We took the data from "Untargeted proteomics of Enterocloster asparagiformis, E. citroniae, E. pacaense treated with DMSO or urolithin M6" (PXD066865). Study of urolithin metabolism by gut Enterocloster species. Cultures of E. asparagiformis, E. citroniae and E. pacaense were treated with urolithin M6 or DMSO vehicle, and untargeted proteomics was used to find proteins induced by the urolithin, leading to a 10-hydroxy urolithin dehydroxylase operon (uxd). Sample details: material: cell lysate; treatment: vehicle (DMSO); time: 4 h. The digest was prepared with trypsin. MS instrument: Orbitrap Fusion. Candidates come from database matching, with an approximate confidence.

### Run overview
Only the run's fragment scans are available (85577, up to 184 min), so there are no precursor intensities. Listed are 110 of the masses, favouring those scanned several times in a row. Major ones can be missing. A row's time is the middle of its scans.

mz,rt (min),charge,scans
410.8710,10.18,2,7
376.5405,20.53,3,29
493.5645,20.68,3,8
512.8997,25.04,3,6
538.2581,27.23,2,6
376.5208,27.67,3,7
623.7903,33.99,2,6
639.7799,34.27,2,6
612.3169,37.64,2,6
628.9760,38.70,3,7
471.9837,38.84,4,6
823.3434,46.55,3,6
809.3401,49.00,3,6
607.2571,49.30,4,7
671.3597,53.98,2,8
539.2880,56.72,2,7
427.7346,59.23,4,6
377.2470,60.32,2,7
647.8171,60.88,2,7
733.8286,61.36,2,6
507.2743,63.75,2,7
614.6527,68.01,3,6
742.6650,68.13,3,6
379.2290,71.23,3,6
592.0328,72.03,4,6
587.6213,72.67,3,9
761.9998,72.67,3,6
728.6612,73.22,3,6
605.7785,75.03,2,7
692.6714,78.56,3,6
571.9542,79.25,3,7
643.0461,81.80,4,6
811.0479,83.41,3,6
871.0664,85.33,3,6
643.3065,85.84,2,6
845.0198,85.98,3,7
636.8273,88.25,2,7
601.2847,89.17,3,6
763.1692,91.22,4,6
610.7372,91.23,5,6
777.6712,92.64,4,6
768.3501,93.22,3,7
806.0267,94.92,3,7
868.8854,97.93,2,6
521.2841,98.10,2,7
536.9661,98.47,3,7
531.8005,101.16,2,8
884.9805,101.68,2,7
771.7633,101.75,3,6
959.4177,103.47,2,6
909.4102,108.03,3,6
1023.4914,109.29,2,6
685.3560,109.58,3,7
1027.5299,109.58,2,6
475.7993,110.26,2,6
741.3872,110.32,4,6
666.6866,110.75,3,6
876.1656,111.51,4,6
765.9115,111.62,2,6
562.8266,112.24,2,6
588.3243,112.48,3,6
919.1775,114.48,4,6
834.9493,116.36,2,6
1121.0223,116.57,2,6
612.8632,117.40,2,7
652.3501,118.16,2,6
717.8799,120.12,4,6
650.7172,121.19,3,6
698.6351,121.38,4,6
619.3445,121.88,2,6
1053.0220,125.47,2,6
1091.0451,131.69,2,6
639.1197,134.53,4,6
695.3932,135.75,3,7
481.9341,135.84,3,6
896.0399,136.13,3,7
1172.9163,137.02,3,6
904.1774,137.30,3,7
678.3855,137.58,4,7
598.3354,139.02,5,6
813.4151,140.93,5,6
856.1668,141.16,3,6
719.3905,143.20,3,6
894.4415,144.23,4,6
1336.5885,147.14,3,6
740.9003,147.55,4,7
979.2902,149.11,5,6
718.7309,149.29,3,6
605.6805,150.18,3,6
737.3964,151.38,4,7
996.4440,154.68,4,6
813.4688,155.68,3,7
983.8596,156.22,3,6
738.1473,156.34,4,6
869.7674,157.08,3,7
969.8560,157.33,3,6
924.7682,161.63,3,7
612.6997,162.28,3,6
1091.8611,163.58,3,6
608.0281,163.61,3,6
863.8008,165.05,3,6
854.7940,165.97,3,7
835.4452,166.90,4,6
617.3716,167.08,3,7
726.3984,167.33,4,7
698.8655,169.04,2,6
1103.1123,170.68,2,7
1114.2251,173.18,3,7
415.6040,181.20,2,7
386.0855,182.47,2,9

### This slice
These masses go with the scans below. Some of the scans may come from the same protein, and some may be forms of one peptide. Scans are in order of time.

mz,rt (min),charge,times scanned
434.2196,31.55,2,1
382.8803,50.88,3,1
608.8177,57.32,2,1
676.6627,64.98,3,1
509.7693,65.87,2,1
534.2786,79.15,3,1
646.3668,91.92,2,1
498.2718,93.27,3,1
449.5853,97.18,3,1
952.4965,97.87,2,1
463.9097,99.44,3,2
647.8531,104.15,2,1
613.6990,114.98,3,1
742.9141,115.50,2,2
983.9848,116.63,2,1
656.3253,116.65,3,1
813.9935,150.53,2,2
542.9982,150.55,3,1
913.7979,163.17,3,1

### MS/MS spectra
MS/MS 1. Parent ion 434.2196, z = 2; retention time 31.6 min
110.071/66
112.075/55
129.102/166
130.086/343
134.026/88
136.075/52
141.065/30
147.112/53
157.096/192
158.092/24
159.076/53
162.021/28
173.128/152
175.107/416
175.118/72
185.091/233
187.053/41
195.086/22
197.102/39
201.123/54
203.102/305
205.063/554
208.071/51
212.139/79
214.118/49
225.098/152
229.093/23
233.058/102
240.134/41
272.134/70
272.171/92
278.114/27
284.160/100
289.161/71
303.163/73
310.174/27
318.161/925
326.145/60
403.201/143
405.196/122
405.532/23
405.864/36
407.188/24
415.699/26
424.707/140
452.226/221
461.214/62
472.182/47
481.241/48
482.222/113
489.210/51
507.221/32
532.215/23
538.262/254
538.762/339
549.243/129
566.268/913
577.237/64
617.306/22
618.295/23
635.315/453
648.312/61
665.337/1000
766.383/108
Matched peaks: imm. Y = 136.075, y1-NH3 = 158.092, a2 = 175.107, y1 = 175.118, b2-H2O = 185.091, b2 = 203.102, y2-NH3 = 272.134, b3-H2O = 284.160, y2 = 289.161, y3 = 452.226, y4-NH3 = 549.243, y4 = 566.268, y5-NH3 = 648.312, y5 = 665.337, y6 = 766.383
Call: TTVNYNR 0.99
Protein: Uncharacterized protein (UPF0371 family) (ABID13_000084, A0ABV2FR48, Enterocloster citroniae)

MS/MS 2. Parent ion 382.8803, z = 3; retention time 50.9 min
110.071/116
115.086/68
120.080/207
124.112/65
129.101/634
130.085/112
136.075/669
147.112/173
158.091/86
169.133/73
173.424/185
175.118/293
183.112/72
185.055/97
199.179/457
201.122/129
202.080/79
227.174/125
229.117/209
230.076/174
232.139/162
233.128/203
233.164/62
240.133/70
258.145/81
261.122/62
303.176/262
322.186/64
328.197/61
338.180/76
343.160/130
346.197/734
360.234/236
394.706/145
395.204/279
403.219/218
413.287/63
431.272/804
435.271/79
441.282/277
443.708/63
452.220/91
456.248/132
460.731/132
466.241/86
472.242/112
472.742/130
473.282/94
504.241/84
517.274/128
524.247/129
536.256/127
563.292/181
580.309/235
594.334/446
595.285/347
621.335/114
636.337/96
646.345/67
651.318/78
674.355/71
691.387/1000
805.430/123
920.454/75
Matched peaks: y1-H2O = 129.101, y1-NH3 = 130.085, imm. Y = 136.075, y1 = 147.112, a2 = 199.179, int LD-CO = 201.122, int DN-CO = 202.080, b2 = 227.174, int LD = 229.117, int DN = 230.076, int PY-CO = 233.128, int PY = 261.122, int LDN = 343.160, y6^2 = 346.197, y3 = 360.234, y7-NH3^2 = 394.706, y7^2 = 403.219, y4 = 431.272, y8-NH3^2 = 452.220, b4 = 456.248, y8^2 = 460.731, y9^2 = 517.274, y5 = 594.334, y6-NH3 = 674.355, y6 = 691.387, y7 = 805.430, y8 = 920.454
Call: ILDNPYAGRK 0.99
Protein: Glutamate synthase (Ferredoxin) (gltB, A0A3E2VDB1, Enterocloster citroniae)
Further peaks fit a co-eluting peptide: KAQIIAEYGR (3+, m/z 383.55): y1 = 175.118, y2 = 232.139, b3 = 328.197, y3 = 395.204, b4 = 441.282, y4 = 524.247, y5 = 595.285

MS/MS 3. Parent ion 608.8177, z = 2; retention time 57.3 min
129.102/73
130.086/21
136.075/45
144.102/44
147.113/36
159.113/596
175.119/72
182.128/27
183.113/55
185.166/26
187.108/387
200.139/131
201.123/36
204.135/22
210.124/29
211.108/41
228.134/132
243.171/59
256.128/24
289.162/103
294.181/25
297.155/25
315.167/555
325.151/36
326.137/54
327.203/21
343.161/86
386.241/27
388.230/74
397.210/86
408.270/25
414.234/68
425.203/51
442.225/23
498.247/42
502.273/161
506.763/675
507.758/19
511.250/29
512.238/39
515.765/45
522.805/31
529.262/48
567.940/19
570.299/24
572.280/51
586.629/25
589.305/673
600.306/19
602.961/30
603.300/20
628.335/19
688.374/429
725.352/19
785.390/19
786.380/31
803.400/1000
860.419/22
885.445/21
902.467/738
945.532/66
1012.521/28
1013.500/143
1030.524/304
Matched peaks: a2 = 159.113, y1 = 175.119, b2 = 187.108, int VQ-CO = 200.139, int VQ = 228.134, y2 = 289.162, b3-H2O = 297.155, b3 = 315.167, int VQV = 327.203, int QVD = 343.161, a4 = 386.241, y3 = 388.230, b4-NH3 = 397.210, b4 = 414.234, y4 = 502.273, y9-H2O^2 = 506.763, b5-H2O = 511.250, b5-NH3 = 512.238, y9^2 = 515.765, b5 = 529.262, y5-NH3 = 572.280, y5 = 589.305, precursor-NH3^2 = 600.306, b6 = 628.335, y6 = 688.374, y7-H2O = 785.390, y7-NH3 = 786.380, y7 = 803.400, y8-NH3 = 885.445, y8 = 902.467, y9-H2O = 1012.521, y9-NH3 = 1013.500, y9 = 1030.524
Call: SVQVDVSNVNR 0.99
Protein: Glutamate synthase (Ferredoxin) (gltB, A0A3E2VDB1, Enterocloster citroniae)

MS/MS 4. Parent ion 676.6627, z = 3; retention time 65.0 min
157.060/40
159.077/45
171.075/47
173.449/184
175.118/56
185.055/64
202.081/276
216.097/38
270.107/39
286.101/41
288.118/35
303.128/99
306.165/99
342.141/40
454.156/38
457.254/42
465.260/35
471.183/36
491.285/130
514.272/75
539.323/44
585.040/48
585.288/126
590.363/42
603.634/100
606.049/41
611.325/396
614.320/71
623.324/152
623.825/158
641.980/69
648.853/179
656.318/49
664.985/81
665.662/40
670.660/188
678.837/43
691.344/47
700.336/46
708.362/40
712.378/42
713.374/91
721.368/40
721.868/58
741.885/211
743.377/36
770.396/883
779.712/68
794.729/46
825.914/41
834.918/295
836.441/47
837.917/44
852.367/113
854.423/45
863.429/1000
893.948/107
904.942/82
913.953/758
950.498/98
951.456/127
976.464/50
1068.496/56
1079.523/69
Matched peaks: int TG = 159.077, y1 = 175.118, b2-NH3 = 185.055, b2 = 202.081, int NT = 216.097, int TGE-H2O = 270.107, b3-NH3 = 286.101, int TGE = 288.118, b3 = 303.128, y6^2 = 306.165, b4-H2O = 342.141, y4 = 457.254, b5-H2O = 471.183, y9^2 = 491.285, y5 = 514.272, y6 = 611.325, y12^2 = 648.853, precursor-H2O^3 = 670.660, y7 = 712.378, y13^2 = 713.374, y14^2 = 741.885, y15^2 = 770.396, y16-H2O^2 = 825.914, y16^2 = 834.918, y17-H2O^2 = 854.423, y17^2 = 863.429, y18-H2O^2 = 904.942, y18^2 = 913.953
Call: SNTGEGGESLDRLTPGPANR 0.99
Protein: Glutamate synthase (Ferredoxin) (gltB, A0A3E2VDB1, Enterocloster citroniae)

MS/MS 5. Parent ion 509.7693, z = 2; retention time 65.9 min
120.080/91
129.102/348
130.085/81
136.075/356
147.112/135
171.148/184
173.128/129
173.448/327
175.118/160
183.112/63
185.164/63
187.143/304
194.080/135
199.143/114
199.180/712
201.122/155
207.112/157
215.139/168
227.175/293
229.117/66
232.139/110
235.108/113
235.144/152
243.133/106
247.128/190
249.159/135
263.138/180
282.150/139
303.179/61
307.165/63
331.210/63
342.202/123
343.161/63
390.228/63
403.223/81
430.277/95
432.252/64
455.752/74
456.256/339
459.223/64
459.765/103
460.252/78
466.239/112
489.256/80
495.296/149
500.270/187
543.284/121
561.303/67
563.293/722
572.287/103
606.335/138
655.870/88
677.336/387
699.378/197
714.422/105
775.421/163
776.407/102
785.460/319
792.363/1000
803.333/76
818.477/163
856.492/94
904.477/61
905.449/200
Relative to scan 2, this peptide measures about 128.10 Da lighter. The peaks in common include scan 2's b2. Moved by the same mass, divided by the ion's charge: that scan's y3 to 232.139 (y2 here), y4 to 303.179 (y3 here), y5 to 466.239 (y4 here), y6 to 563.293 (y5 here), y6^2 to 282.150 (y5^2 here).
Matched peaks: imm. Y = 136.075, y1 = 175.118, a2 = 199.180, b2 = 227.175, y2 = 232.139, y5^2 = 282.150, y3 = 303.179, b3 = 342.202, int LDN = 343.161, y4 = 466.239, y5 = 563.293, y6 = 677.336, y7 = 792.363, y8 = 905.449
Call: ILDNPYAGR 0.99
Protein: Glutamate synthase (Ferredoxin) (gltB, A0A3E2VDB1, Enterocloster citroniae)
Further peaks fit a co-eluting peptide: YAAGNIVVGR (2+, m/z 510.28): b2 = 235.108, y3 = 331.210, y4 = 430.277, y7 = 714.422, y8 = 785.460

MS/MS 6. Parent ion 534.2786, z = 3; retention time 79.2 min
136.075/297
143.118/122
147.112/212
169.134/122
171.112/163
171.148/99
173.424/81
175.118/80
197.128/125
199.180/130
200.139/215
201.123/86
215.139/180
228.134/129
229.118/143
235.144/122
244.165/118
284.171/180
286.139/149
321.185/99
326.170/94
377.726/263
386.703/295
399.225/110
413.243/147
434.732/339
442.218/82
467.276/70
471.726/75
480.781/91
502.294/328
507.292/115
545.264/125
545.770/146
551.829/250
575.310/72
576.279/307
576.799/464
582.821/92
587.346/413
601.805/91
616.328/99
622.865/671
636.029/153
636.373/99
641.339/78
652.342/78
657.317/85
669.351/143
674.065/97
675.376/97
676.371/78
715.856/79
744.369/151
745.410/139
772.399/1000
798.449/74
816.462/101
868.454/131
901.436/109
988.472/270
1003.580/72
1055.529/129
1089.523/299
Matched peaks: imm. Y = 136.075, a2 = 143.118, y1 = 147.112, b2 = 171.112, y2 = 284.171, int GVE = 286.139, int EPV = 326.170, y6^2 = 386.703, b4 = 399.225, y7-H2O^2 = 442.218, y9^2 = 545.264, y9^2 isotope = 545.770, y4 = 576.279, y10^2 = 601.805, y11-H2O^2 = 657.317, y12^2 = 715.856, y13^2 = 744.369, y6 = 772.399, y7 = 901.436, y8 = 988.472, y9 = 1089.523
Call: LGVELTSEPVYEHK 0.99
Protein: Uncharacterized protein (UPF0371 family) (ABID13_000084, A0ABV2FR48, Enterocloster citroniae)

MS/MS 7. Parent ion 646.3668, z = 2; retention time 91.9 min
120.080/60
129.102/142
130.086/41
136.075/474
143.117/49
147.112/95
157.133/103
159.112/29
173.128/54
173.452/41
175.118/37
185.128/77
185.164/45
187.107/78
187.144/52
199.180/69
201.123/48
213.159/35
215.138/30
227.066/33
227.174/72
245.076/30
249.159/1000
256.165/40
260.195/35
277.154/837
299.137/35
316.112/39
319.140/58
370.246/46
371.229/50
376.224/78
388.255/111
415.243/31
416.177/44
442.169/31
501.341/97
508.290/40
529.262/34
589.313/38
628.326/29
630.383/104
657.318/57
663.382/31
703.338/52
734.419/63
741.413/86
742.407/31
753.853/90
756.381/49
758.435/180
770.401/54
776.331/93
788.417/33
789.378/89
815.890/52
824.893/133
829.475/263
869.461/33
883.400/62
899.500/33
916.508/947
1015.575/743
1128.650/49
Matched peaks: y1-H2O = 129.102, y1-NH3 = 130.086, imm. Y = 136.075, y1 = 147.112, int VS-CO = 159.112, int LV-CO = 185.164, int VS = 187.107, int LV = 213.159, a2 = 249.159, y2 = 260.195, b2 = 277.154, y3-H2O = 370.246, y3-NH3 = 371.229, b3 = 376.224, y3 = 388.255, y7^2 = 415.243, int SAQE = 416.177, y4 = 501.341, y9^2 = 508.290, y5 = 630.383, y6-NH3 = 741.413, y6 = 758.435, y7 = 829.475, y8 = 916.508, y9 = 1015.575, y10 = 1128.650
Call: YLVSAQEIQIK 0.99
Protein: Glutamate synthase (Ferredoxin) (gltB, A0A3E2VDB1, Enterocloster citroniae)

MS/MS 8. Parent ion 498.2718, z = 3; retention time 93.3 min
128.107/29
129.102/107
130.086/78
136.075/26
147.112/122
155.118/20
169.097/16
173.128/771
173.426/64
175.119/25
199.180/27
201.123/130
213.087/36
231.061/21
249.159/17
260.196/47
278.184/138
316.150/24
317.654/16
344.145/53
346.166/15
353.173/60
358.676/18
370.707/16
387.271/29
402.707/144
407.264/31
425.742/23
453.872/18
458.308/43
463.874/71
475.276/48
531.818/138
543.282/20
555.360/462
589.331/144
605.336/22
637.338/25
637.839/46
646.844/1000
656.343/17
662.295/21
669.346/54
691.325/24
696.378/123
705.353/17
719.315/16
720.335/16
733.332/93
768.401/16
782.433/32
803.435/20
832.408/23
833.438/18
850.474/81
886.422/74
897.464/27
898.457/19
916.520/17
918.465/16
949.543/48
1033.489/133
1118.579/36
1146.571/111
Matched peaks: y1-H2O = 129.102, y1-NH3 = 130.086, y1 = 147.112, a2 = 173.128, b2 = 201.123, int DD = 231.061, y2 = 260.196, b3 = 316.150, int DDL = 344.145, y3 = 407.264, y7^2 = 425.742, y8^2 = 475.276, y9^2 = 531.818, y10^2 = 589.331, y11-H2O^2 = 637.839, y11^2 = 646.844, y12^2 = 696.378, y7 = 850.474, y8 = 949.543
Call: TVDDLVGRTEFLK 0.99
Protein: Glutamate synthase (Ferredoxin) (gltB, A0A3E2VDB1, Enterocloster citroniae)

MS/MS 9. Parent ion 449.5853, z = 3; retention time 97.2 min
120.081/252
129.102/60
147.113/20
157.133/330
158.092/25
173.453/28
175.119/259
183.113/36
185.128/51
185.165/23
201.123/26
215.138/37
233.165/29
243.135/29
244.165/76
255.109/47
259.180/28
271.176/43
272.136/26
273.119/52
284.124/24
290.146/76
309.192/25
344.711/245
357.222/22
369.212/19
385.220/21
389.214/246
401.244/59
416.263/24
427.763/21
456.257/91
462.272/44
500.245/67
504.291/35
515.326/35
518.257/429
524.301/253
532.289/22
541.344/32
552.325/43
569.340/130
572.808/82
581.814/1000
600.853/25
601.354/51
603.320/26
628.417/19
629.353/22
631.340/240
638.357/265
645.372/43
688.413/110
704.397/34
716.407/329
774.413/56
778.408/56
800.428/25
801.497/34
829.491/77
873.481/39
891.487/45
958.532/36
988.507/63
Matched peaks: imm. F = 120.081, a2 = 157.133, y1-NH3 = 158.092, y1 = 175.119, b2 = 185.128, int LE-CO = 215.138, int LE = 243.135, y2-H2O = 272.136, y2-NH3 = 273.119, y2 = 290.146, int IDR = 385.220, y3 = 389.214, b4 = 456.257, y4-H2O = 500.245, y4 = 518.257, y8^2 = 524.301, int DRLF = 532.289, a5 = 541.344, b5 = 569.340, y9-H2O^2 = 572.808, y9^2 = 581.814, y10-H2O^2 = 629.353, y5 = 631.340, y10^2 = 638.357, a6 = 688.413, b6 = 716.407, y6 = 778.408, a7 = 801.497, b7 = 829.491, y7-H2O = 873.481, y7 = 891.487, b8 = 958.532
Call: AIDRLFLEVDR 0.99
Protein: Glutamate synthase (Ferredoxin) (gltB, A0A3E2VDB1, Enterocloster citroniae)

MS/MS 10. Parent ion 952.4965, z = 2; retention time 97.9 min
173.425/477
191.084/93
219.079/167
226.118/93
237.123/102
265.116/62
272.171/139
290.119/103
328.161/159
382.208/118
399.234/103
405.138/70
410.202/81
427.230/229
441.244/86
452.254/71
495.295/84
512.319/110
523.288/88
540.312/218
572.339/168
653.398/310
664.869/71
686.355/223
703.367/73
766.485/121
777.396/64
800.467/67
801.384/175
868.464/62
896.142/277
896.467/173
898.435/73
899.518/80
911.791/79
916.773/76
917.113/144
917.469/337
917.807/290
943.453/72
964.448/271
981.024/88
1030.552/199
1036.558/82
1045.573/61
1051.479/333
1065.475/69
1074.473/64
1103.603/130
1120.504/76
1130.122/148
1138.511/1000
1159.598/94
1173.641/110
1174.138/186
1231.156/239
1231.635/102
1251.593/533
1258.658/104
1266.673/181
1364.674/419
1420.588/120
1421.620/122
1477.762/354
Matched peaks: y2 = 272.171, b4 = 328.161, a5 = 399.234, b5-NH3 = 410.202, b5 = 427.230, a6 = 512.319, b6-NH3 = 523.288, b6 = 540.312, b7 = 653.398, y8 = 686.355, b8 = 766.485, y9 = 801.384, y10 = 964.448, y11 = 1051.479, b11 = 1103.603, y12-H2O = 1120.504, y12 = 1138.511, y13 = 1251.593, y14 = 1364.674, y15 = 1477.762
Call: AGAQVILISSYDGGTGAAPR 0.99
Protein: Glutamate synthase (Ferredoxin) (gltB, A0A3E2VDB1, Enterocloster citroniae)

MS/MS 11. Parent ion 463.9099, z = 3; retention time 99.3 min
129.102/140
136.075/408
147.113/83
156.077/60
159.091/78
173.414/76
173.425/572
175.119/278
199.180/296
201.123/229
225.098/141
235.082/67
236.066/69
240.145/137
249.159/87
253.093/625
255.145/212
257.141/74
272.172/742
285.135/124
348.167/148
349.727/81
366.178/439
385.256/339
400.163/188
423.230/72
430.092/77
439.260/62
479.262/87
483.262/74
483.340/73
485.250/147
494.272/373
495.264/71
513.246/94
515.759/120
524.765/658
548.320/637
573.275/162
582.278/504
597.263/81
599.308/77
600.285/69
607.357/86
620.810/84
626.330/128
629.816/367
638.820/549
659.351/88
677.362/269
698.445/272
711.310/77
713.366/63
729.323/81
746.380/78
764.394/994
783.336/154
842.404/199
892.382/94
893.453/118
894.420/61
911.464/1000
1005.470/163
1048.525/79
Matched peaks: imm. Y = 136.075, y1 = 175.119, a2 = 199.180, int DH-CO = 225.098, int DH = 253.093, y2-NH3 = 255.145, int HF-CO = 257.141, y2 = 272.172, int HF = 285.135, int LDH = 366.178, y3 = 385.256, int DHF = 400.163, b4 = 479.262, int LDHF = 513.246, y8-H2O^2 = 515.759, y8^2 = 524.765, y4 = 548.320, y9-H2O^2 = 573.275, y9^2 = 582.278, b5 = 626.330, y10-H2O^2 = 629.816, y10^2 = 638.820, y5-H2O = 659.351, y5 = 677.362, b6 = 713.366, y6-H2O = 746.380, y6 = 764.394, b7 = 842.404, y7-H2O = 893.453, y7 = 911.464, b8 = 1005.470, y8 = 1048.525
Call: ILDHFSEYLPR 0.99
Protein: Glutamate synthase (Ferredoxin) (gltB, A0A3E2VDB1, Enterocloster citroniae)

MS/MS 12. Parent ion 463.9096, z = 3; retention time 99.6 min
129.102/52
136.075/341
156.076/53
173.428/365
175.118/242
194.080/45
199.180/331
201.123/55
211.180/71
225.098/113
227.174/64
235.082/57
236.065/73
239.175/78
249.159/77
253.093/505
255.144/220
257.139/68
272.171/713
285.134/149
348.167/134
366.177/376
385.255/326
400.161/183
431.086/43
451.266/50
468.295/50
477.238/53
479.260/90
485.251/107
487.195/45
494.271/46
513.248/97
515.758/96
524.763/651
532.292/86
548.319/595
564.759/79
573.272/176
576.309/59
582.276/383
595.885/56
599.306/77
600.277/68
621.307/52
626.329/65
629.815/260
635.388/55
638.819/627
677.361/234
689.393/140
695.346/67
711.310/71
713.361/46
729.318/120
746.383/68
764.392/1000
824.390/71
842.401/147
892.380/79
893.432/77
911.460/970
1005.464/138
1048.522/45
The same precursor as scan 11 and at about the same time. Shared peaks include scan 11's y4, y5, y6, y7, y8, y8^2, y9^2 and y10^2.
Matched peaks: imm. Y = 136.075, y1 = 175.118, a2 = 199.180, int DH-CO = 225.098, b2 = 227.174, int DH = 253.093, y2-NH3 = 255.144, int HF-CO = 257.139, y2 = 272.171, int HF = 285.134, int LDH = 366.177, y3 = 385.255, int DHF = 400.161, a4 = 451.266, b4 = 479.260, int DHFS = 487.195, int LDHF = 513.248, y8-H2O^2 = 515.758, y8^2 = 524.763, y4 = 548.319, y9-H2O^2 = 573.272, y9^2 = 582.276, b5 = 626.329, y10-H2O^2 = 629.815, y10^2 = 638.819, y5 = 677.361, b6-H2O = 695.346, b6 = 713.361, y6-H2O = 746.383, y6 = 764.392, b7-H2O = 824.390, b7 = 842.401, y7 = 911.460, b8 = 1005.464, y8 = 1048.522
Call: ILDHFSEYLPR 0.99
Protein: Glutamate synthase (Ferredoxin) (gltB, A0A3E2VDB1, Enterocloster citroniae)

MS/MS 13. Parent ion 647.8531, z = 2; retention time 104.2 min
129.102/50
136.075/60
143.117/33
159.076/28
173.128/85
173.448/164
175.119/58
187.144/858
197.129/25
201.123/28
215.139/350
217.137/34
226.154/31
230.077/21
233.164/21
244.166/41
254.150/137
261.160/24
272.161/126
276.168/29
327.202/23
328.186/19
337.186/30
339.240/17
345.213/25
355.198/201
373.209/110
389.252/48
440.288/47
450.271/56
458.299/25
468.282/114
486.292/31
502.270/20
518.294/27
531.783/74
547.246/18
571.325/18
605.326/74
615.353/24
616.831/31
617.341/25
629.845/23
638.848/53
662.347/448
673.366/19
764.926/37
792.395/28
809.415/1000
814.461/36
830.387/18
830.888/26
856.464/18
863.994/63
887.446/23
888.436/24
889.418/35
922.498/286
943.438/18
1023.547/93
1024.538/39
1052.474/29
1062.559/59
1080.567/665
Matched peaks: int GT = 159.076, y1 = 175.119, a2 = 187.144, b2-H2O = 197.129, b2 = 215.139, int IF-CO = 233.164, a3 = 244.166, b3-H2O = 254.150, int IF = 261.160, b3 = 272.161, y2 = 276.168, a4 = 345.213, b4-H2O = 355.198, b4 = 373.209, y3 = 389.252, a5 = 458.299, b5-H2O = 468.282, b5 = 486.292, y4 = 518.294, y10-H2O^2 = 531.783, y5 = 605.326, b6-H2O = 615.353, precursor-H2O^2 = 638.848, y6 = 662.347, y7-NH3 = 792.395, y7 = 809.415, y8 = 922.498, y9 = 1023.547, y10-H2O = 1062.559, y10 = 1080.567
Call: TLGTIFGSEITR 0.99
Protein: Glutamate synthase (Ferredoxin) (gltB, A0A3E2VDB1, Enterocloster citroniae)

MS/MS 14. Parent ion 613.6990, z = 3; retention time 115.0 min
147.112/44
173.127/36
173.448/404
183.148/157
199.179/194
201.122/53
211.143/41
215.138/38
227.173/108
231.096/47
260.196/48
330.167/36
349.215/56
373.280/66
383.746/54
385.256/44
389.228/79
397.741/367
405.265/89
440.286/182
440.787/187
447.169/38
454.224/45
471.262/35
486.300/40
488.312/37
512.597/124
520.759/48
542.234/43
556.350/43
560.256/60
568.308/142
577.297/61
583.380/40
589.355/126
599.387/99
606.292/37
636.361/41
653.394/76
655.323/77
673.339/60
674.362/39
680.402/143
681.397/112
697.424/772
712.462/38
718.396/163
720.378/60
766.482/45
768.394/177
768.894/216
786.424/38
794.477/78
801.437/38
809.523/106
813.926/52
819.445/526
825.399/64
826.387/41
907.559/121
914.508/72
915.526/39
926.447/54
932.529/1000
Matched peaks: y1 = 147.112, int PI-CO = 183.148, a2 = 199.179, int PI = 211.143, int LT = 215.138, b2 = 227.173, int TE = 231.096, y2 = 260.196, int TDL = 330.167, b6^2 = 349.215, y3 = 373.280, b7-NH3^2 = 389.228, b7^2 = 397.741, int TETD = 447.169, y4 = 488.312, b5 = 583.380, y5 = 589.355, b6-NH3 = 680.402, b6 = 697.424, y6 = 718.396, a7 = 766.482, b7 = 794.477, y7-H2O = 801.437, y7 = 819.445, b8 = 907.559, y8 = 932.529
Call: ILKVENPILTETDLLK 0.99
Protein: Glutamate synthase (Ferredoxin) (gltB, A0A3E2VDB1, Enterocloster citroniae)

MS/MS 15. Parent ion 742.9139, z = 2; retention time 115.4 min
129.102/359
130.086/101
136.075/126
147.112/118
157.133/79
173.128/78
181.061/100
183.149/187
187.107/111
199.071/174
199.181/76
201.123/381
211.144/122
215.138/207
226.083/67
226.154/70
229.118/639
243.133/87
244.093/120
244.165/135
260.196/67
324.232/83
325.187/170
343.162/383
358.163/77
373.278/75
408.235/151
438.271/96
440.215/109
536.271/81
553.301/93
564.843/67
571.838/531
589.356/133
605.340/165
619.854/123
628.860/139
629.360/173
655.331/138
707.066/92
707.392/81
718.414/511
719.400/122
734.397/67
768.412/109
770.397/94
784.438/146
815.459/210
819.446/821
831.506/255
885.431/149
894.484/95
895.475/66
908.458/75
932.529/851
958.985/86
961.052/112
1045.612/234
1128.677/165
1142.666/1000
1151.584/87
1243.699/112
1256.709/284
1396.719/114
Against scan 14, this peptide measures about 354.26 Da lighter. Recurring here: scan 14's y1, y2, y3, y5, y7 and y8. Moved by the same mass: that scan's b5 to 229.118 (b2 here), b6 to 343.162 (b3 here), b7 to 440.215 (b4 here), b8 to 553.301 (b5 here).
Matched peaks: y1-H2O = 129.102, y1-NH3 = 130.086, y1 = 147.112, int PI-CO = 183.149, a2 = 201.123, int PI = 211.144, int LT = 215.138, int EN-H2O = 226.083, b2 = 229.118, int EN = 244.093, y2 = 260.196, int NPI = 325.187, b3 = 343.162, y3 = 373.278, int NPIL = 438.271, b4 = 440.215, b5-NH3 = 536.271, b5 = 553.301, y10^2 = 571.838, y5 = 589.356, y11-H2O^2 = 619.854, y11^2 = 628.860, y11^2 isotope = 629.360, precursor-NH3^2 = 734.397, y7 = 819.446, y8 = 932.529, y9 = 1045.612, y10 = 1142.666, y11 = 1256.709
Call: VENPILTETDLLK 0.99
Protein: Glutamate synthase (Ferredoxin) (gltB, A0A3E2VDB1, Enterocloster citroniae)

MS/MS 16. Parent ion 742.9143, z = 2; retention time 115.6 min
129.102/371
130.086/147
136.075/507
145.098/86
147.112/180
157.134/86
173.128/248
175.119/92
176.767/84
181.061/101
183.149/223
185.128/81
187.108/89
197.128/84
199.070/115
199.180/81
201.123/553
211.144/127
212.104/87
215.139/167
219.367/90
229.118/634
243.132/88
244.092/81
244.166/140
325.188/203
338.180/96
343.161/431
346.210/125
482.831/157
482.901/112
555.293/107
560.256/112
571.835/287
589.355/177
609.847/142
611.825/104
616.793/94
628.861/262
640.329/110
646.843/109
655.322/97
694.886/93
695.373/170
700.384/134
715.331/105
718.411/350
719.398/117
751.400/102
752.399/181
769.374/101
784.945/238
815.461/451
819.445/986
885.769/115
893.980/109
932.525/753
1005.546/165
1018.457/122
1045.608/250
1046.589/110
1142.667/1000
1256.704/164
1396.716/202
The same precursor as scan 15 and at about the same time. Shared peaks include that scan's y5, y7, y8, y9, y10, y10^2, y11 and y11^2.
Matched peaks: y1-H2O = 129.102, y1-NH3 = 130.086, y1 = 147.112, int PI-CO = 183.149, int LT-H2O = 197.128, a2 = 201.123, int PI = 211.144, int NP = 212.104, int LT = 215.139, b2 = 229.118, int EN = 244.092, int NPI = 325.188, b3 = 343.161, y10^2 = 571.835, y5 = 589.355, y11^2 = 628.861, y6-H2O = 700.384, y7 = 819.445, y8 = 932.525, y9 = 1045.608, y10 = 1142.667, y11 = 1256.704
Call: VENPILTETDLLK 0.99
Protein: Glutamate synthase (Ferredoxin) (gltB, A0A3E2VDB1, Enterocloster citroniae)

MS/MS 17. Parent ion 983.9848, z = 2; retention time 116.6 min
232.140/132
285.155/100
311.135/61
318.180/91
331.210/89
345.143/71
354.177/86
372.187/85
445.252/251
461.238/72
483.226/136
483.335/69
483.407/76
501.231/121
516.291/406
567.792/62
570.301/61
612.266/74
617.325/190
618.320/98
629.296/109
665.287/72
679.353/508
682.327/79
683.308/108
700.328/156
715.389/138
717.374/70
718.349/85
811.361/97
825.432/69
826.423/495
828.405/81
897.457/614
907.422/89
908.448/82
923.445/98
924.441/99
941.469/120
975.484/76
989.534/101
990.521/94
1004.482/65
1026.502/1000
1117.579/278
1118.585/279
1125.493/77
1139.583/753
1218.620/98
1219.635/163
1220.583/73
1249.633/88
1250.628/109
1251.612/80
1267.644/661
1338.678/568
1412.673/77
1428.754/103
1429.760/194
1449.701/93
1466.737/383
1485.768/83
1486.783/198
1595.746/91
Matched peaks: y2 = 232.140, b3 = 285.155, y3 = 331.210, int SEQ = 345.143, b4-H2O = 354.177, b4 = 372.187, y4 = 445.252, int IEAF = 461.238, b5-H2O = 483.226, b5 = 501.231, y5 = 516.291, y10^2 = 570.301, b6-NH3 = 612.266, b6 = 629.296, y6 = 679.353, b7-NH3 = 683.308, b7 = 700.328, b8-NH3 = 811.361, y7 = 826.423, y8 = 897.457, b9-NH3 = 924.441, b9 = 941.469, y9 = 1026.502, y10 = 1139.583, y11-H2O = 1249.633, y11-NH3 = 1250.628, y11 = 1267.644, y12 = 1338.678, y13-NH3 = 1449.701, y13 = 1466.737
Call: GLNSEQAQIEAFYANVRG 0.99
Protein: Glutamate synthase (Ferredoxin) (gltB, A0A3E2VDB1, Enterocloster citroniae)

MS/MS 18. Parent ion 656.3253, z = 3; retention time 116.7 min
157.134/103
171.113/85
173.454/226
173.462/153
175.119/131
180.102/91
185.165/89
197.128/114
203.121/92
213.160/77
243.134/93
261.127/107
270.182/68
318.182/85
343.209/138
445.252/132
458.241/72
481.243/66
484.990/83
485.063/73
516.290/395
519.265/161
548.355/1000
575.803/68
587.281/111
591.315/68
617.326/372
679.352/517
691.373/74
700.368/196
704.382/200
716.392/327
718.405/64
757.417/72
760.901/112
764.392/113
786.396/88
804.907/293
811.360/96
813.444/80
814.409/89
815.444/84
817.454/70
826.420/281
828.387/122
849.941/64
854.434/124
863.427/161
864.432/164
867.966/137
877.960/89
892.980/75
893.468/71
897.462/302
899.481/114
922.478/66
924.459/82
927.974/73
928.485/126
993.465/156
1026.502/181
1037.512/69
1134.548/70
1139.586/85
The same neutral mass as scan 17, in a different charge state and at about the same time. Shared peaks include that scan's y4, y5, y6, y7, y8, y9 and y10.
Matched peaks: b2 = 171.113, y4 = 445.252, y5 = 516.290, y6 = 679.352, b8-NH3 = 811.360, y7 = 826.420, b8 = 828.387, y8 = 897.462, y9 = 1026.502, y10 = 1139.586
Call: GLNSEQAQIEAFYANVRG 0.90
Protein: Glutamate synthase (Ferredoxin) (gltB, A0A3E2VDB1, Enterocloster citroniae)

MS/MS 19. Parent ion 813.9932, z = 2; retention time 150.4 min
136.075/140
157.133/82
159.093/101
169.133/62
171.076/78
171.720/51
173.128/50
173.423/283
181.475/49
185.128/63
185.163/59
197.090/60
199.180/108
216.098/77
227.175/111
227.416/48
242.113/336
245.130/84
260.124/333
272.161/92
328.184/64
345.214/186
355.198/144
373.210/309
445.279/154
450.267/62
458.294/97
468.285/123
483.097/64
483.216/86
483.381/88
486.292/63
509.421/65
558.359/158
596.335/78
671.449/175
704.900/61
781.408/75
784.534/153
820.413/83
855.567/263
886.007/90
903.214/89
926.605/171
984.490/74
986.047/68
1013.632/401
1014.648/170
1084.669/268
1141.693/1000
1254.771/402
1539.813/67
Matched peaks: int AL-CO = 157.133, b2-H2O = 171.076, int AL = 185.128, int LL-CO = 199.180, int GAS = 216.098, int LL = 227.175, b3-H2O = 242.113, b3 = 260.124, int SAL = 272.161, a4 = 345.214, b4-H2O = 355.198, b4 = 373.210, y4 = 445.279, a5 = 458.294, b5-H2O = 468.285, b5 = 486.292, y5 = 558.359, b7-H2O = 596.335, y6 = 671.449, y7 = 784.534, y8 = 855.567, y9 = 926.605, y10 = 1013.632, y11 = 1084.669, y12 = 1141.693, y13 = 1254.771
Call: TSALLGASAALLLNAIK 0.99
Protein: Uncharacterized protein (UPF0371 family) (ABID13_000084, A0ABV2FR48, Enterocloster citroniae)

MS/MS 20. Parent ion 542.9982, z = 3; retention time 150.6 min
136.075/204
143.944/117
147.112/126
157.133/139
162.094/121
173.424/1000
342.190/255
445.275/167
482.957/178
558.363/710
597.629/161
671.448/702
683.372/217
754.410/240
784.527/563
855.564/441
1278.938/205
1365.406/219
The same neutral mass as scan 19, in a different charge state and at about the same time. The peaks in common include scan 19's y4, y5, y6, y7 and y8.
Matched peaks: y1 = 147.112, y4 = 445.275, y5 = 558.363, y6 = 671.448, b8-H2O = 683.372, b9-H2O = 754.410, y7 = 784.527, y8 = 855.564
Call: TSALLGASAALLLNAIK 0.90
Protein: Uncharacterized protein (UPF0371 family) (ABID13_000084, A0ABV2FR48, Enterocloster citroniae)

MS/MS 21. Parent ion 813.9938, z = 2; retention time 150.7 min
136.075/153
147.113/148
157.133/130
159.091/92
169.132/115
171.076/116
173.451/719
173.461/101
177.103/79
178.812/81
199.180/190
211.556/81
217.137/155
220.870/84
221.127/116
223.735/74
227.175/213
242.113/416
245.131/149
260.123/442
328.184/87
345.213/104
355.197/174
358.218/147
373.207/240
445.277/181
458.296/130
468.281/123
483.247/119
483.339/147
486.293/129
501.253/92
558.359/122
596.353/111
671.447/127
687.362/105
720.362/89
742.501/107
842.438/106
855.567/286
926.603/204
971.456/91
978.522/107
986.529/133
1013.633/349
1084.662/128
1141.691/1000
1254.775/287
Same neutral mass as scan 20, in a different charge state and at about the same time. The peaks in common include that scan's y1, y4, y5, y6 and y8.
Matched peaks: y1 = 147.113, b2-H2O = 171.076, int LL-CO = 199.180, int LL = 227.175, b3-H2O = 242.113, b3 = 260.123, a4 = 345.213, b4-H2O = 355.197, b4 = 373.207, y4 = 445.277, a5 = 458.296, b5-H2O = 468.281, b5 = 486.293, y5 = 558.359, y6 = 671.447, y8 = 855.567, y9 = 926.603, y10 = 1013.633, y11 = 1084.662, y12 = 1141.691, y13 = 1254.775
Call: TSALLGASAALLLNAIK 0.99
Protein: Uncharacterized protein (UPF0371 family) (ABID13_000084, A0ABV2FR48, Enterocloster citroniae)

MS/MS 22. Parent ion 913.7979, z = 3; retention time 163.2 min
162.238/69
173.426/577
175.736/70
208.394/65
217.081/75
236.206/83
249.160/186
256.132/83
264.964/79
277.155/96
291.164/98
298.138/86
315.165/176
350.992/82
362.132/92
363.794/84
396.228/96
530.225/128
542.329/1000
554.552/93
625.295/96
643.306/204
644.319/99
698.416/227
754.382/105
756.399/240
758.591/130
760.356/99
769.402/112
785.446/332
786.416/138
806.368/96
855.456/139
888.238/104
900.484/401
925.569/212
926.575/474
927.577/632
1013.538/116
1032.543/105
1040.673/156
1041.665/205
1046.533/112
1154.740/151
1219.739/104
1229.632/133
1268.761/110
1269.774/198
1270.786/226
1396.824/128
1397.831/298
Matched peaks: a2 = 249.160, b2 = 277.155, int PSAC[+58.0055]I = 530.225, y5 = 542.329, int PSAC[+58.0055]IL = 643.306, y7 = 698.416, y8 = 785.446, b7 = 806.368, y9 = 900.484, b9 = 1032.543, y12 = 1229.632
Call: LYPSAC[+58.0055]ILLVDTYDTLDSGVPNAIK 0.90
Protein: nicotinate phosphoribosyltransferase (WMQ36_30780, A0ABV1DG60, Enterocloster hominis)

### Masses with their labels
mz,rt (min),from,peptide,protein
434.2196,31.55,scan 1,TTVNYNR,Uncharacterized protein (UPF0371 family) (A0ABV2FR48)
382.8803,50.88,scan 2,ILDNPYAGRK,gltB
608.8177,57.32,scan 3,SVQVDVSNVNR,gltB
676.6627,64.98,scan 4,SNTGEGGESLDRLTPGPANR,gltB
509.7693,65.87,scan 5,ILDNPYAGR,gltB
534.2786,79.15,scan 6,LGVELTSEPVYEHK,Uncharacterized protein (UPF0371 family) (A0ABV2FR48)
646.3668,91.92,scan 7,YLVSAQEIQIK,gltB
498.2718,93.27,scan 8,TVDDLVGRTEFLK,gltB
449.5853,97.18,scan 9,AIDRLFLEVDR,gltB
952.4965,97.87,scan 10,AGAQVILISSYDGGTGAAPR,gltB
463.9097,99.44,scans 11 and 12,ILDHFSEYLPR,gltB
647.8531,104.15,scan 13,TLGTIFGSEITR,gltB
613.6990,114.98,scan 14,ILKVENPILTETDLLK,gltB
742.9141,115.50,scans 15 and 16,VENPILTETDLLK,gltB
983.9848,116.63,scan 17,GLNSEQAQIEAFYANVRG,gltB
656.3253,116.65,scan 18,GLNSEQAQIEAFYANVRG,gltB
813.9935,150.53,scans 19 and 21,TSALLGASAALLLNAIK,Uncharacterized protein (UPF0371 family) (A0ABV2FR48)
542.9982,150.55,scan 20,TSALLGASAALLLNAIK,Uncharacterized protein (UPF0371 family) (A0ABV2FR48)
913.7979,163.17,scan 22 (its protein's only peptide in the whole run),LYPSAC[+58.0055]ILLVDTYDTLDSGVPNAIK,nicotinate phosphoribosyltransferase (A0ABV1DG60) (rests on one peptide)

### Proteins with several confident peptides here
- Scans 1, 6, 19, 20 and 21: 3 peptides of Uncharacterized protein (UPF0371 family) (ABID13_000084, A0ABV2FR48, Enterocloster citroniae). These scans cover residues 266-272, 392-408 and 494-507 of its 511 residues.
- Scans 2, 3, 4, 5, 7, 8, 9, 10, 11, 12, 13, 14, 15, 16, 17 and 18: 13 peptides of Glutamate synthase (Ferredoxin) (gltB, A0A3E2VDB1, Enterocloster citroniae). These scans cover residues 555-570, 597-607, 899-918, 938-948, 1033-1052, 1174-1186, 1204-1213, 1251-1273, 1463-1473 and 1496-1513 of its 1513 residues.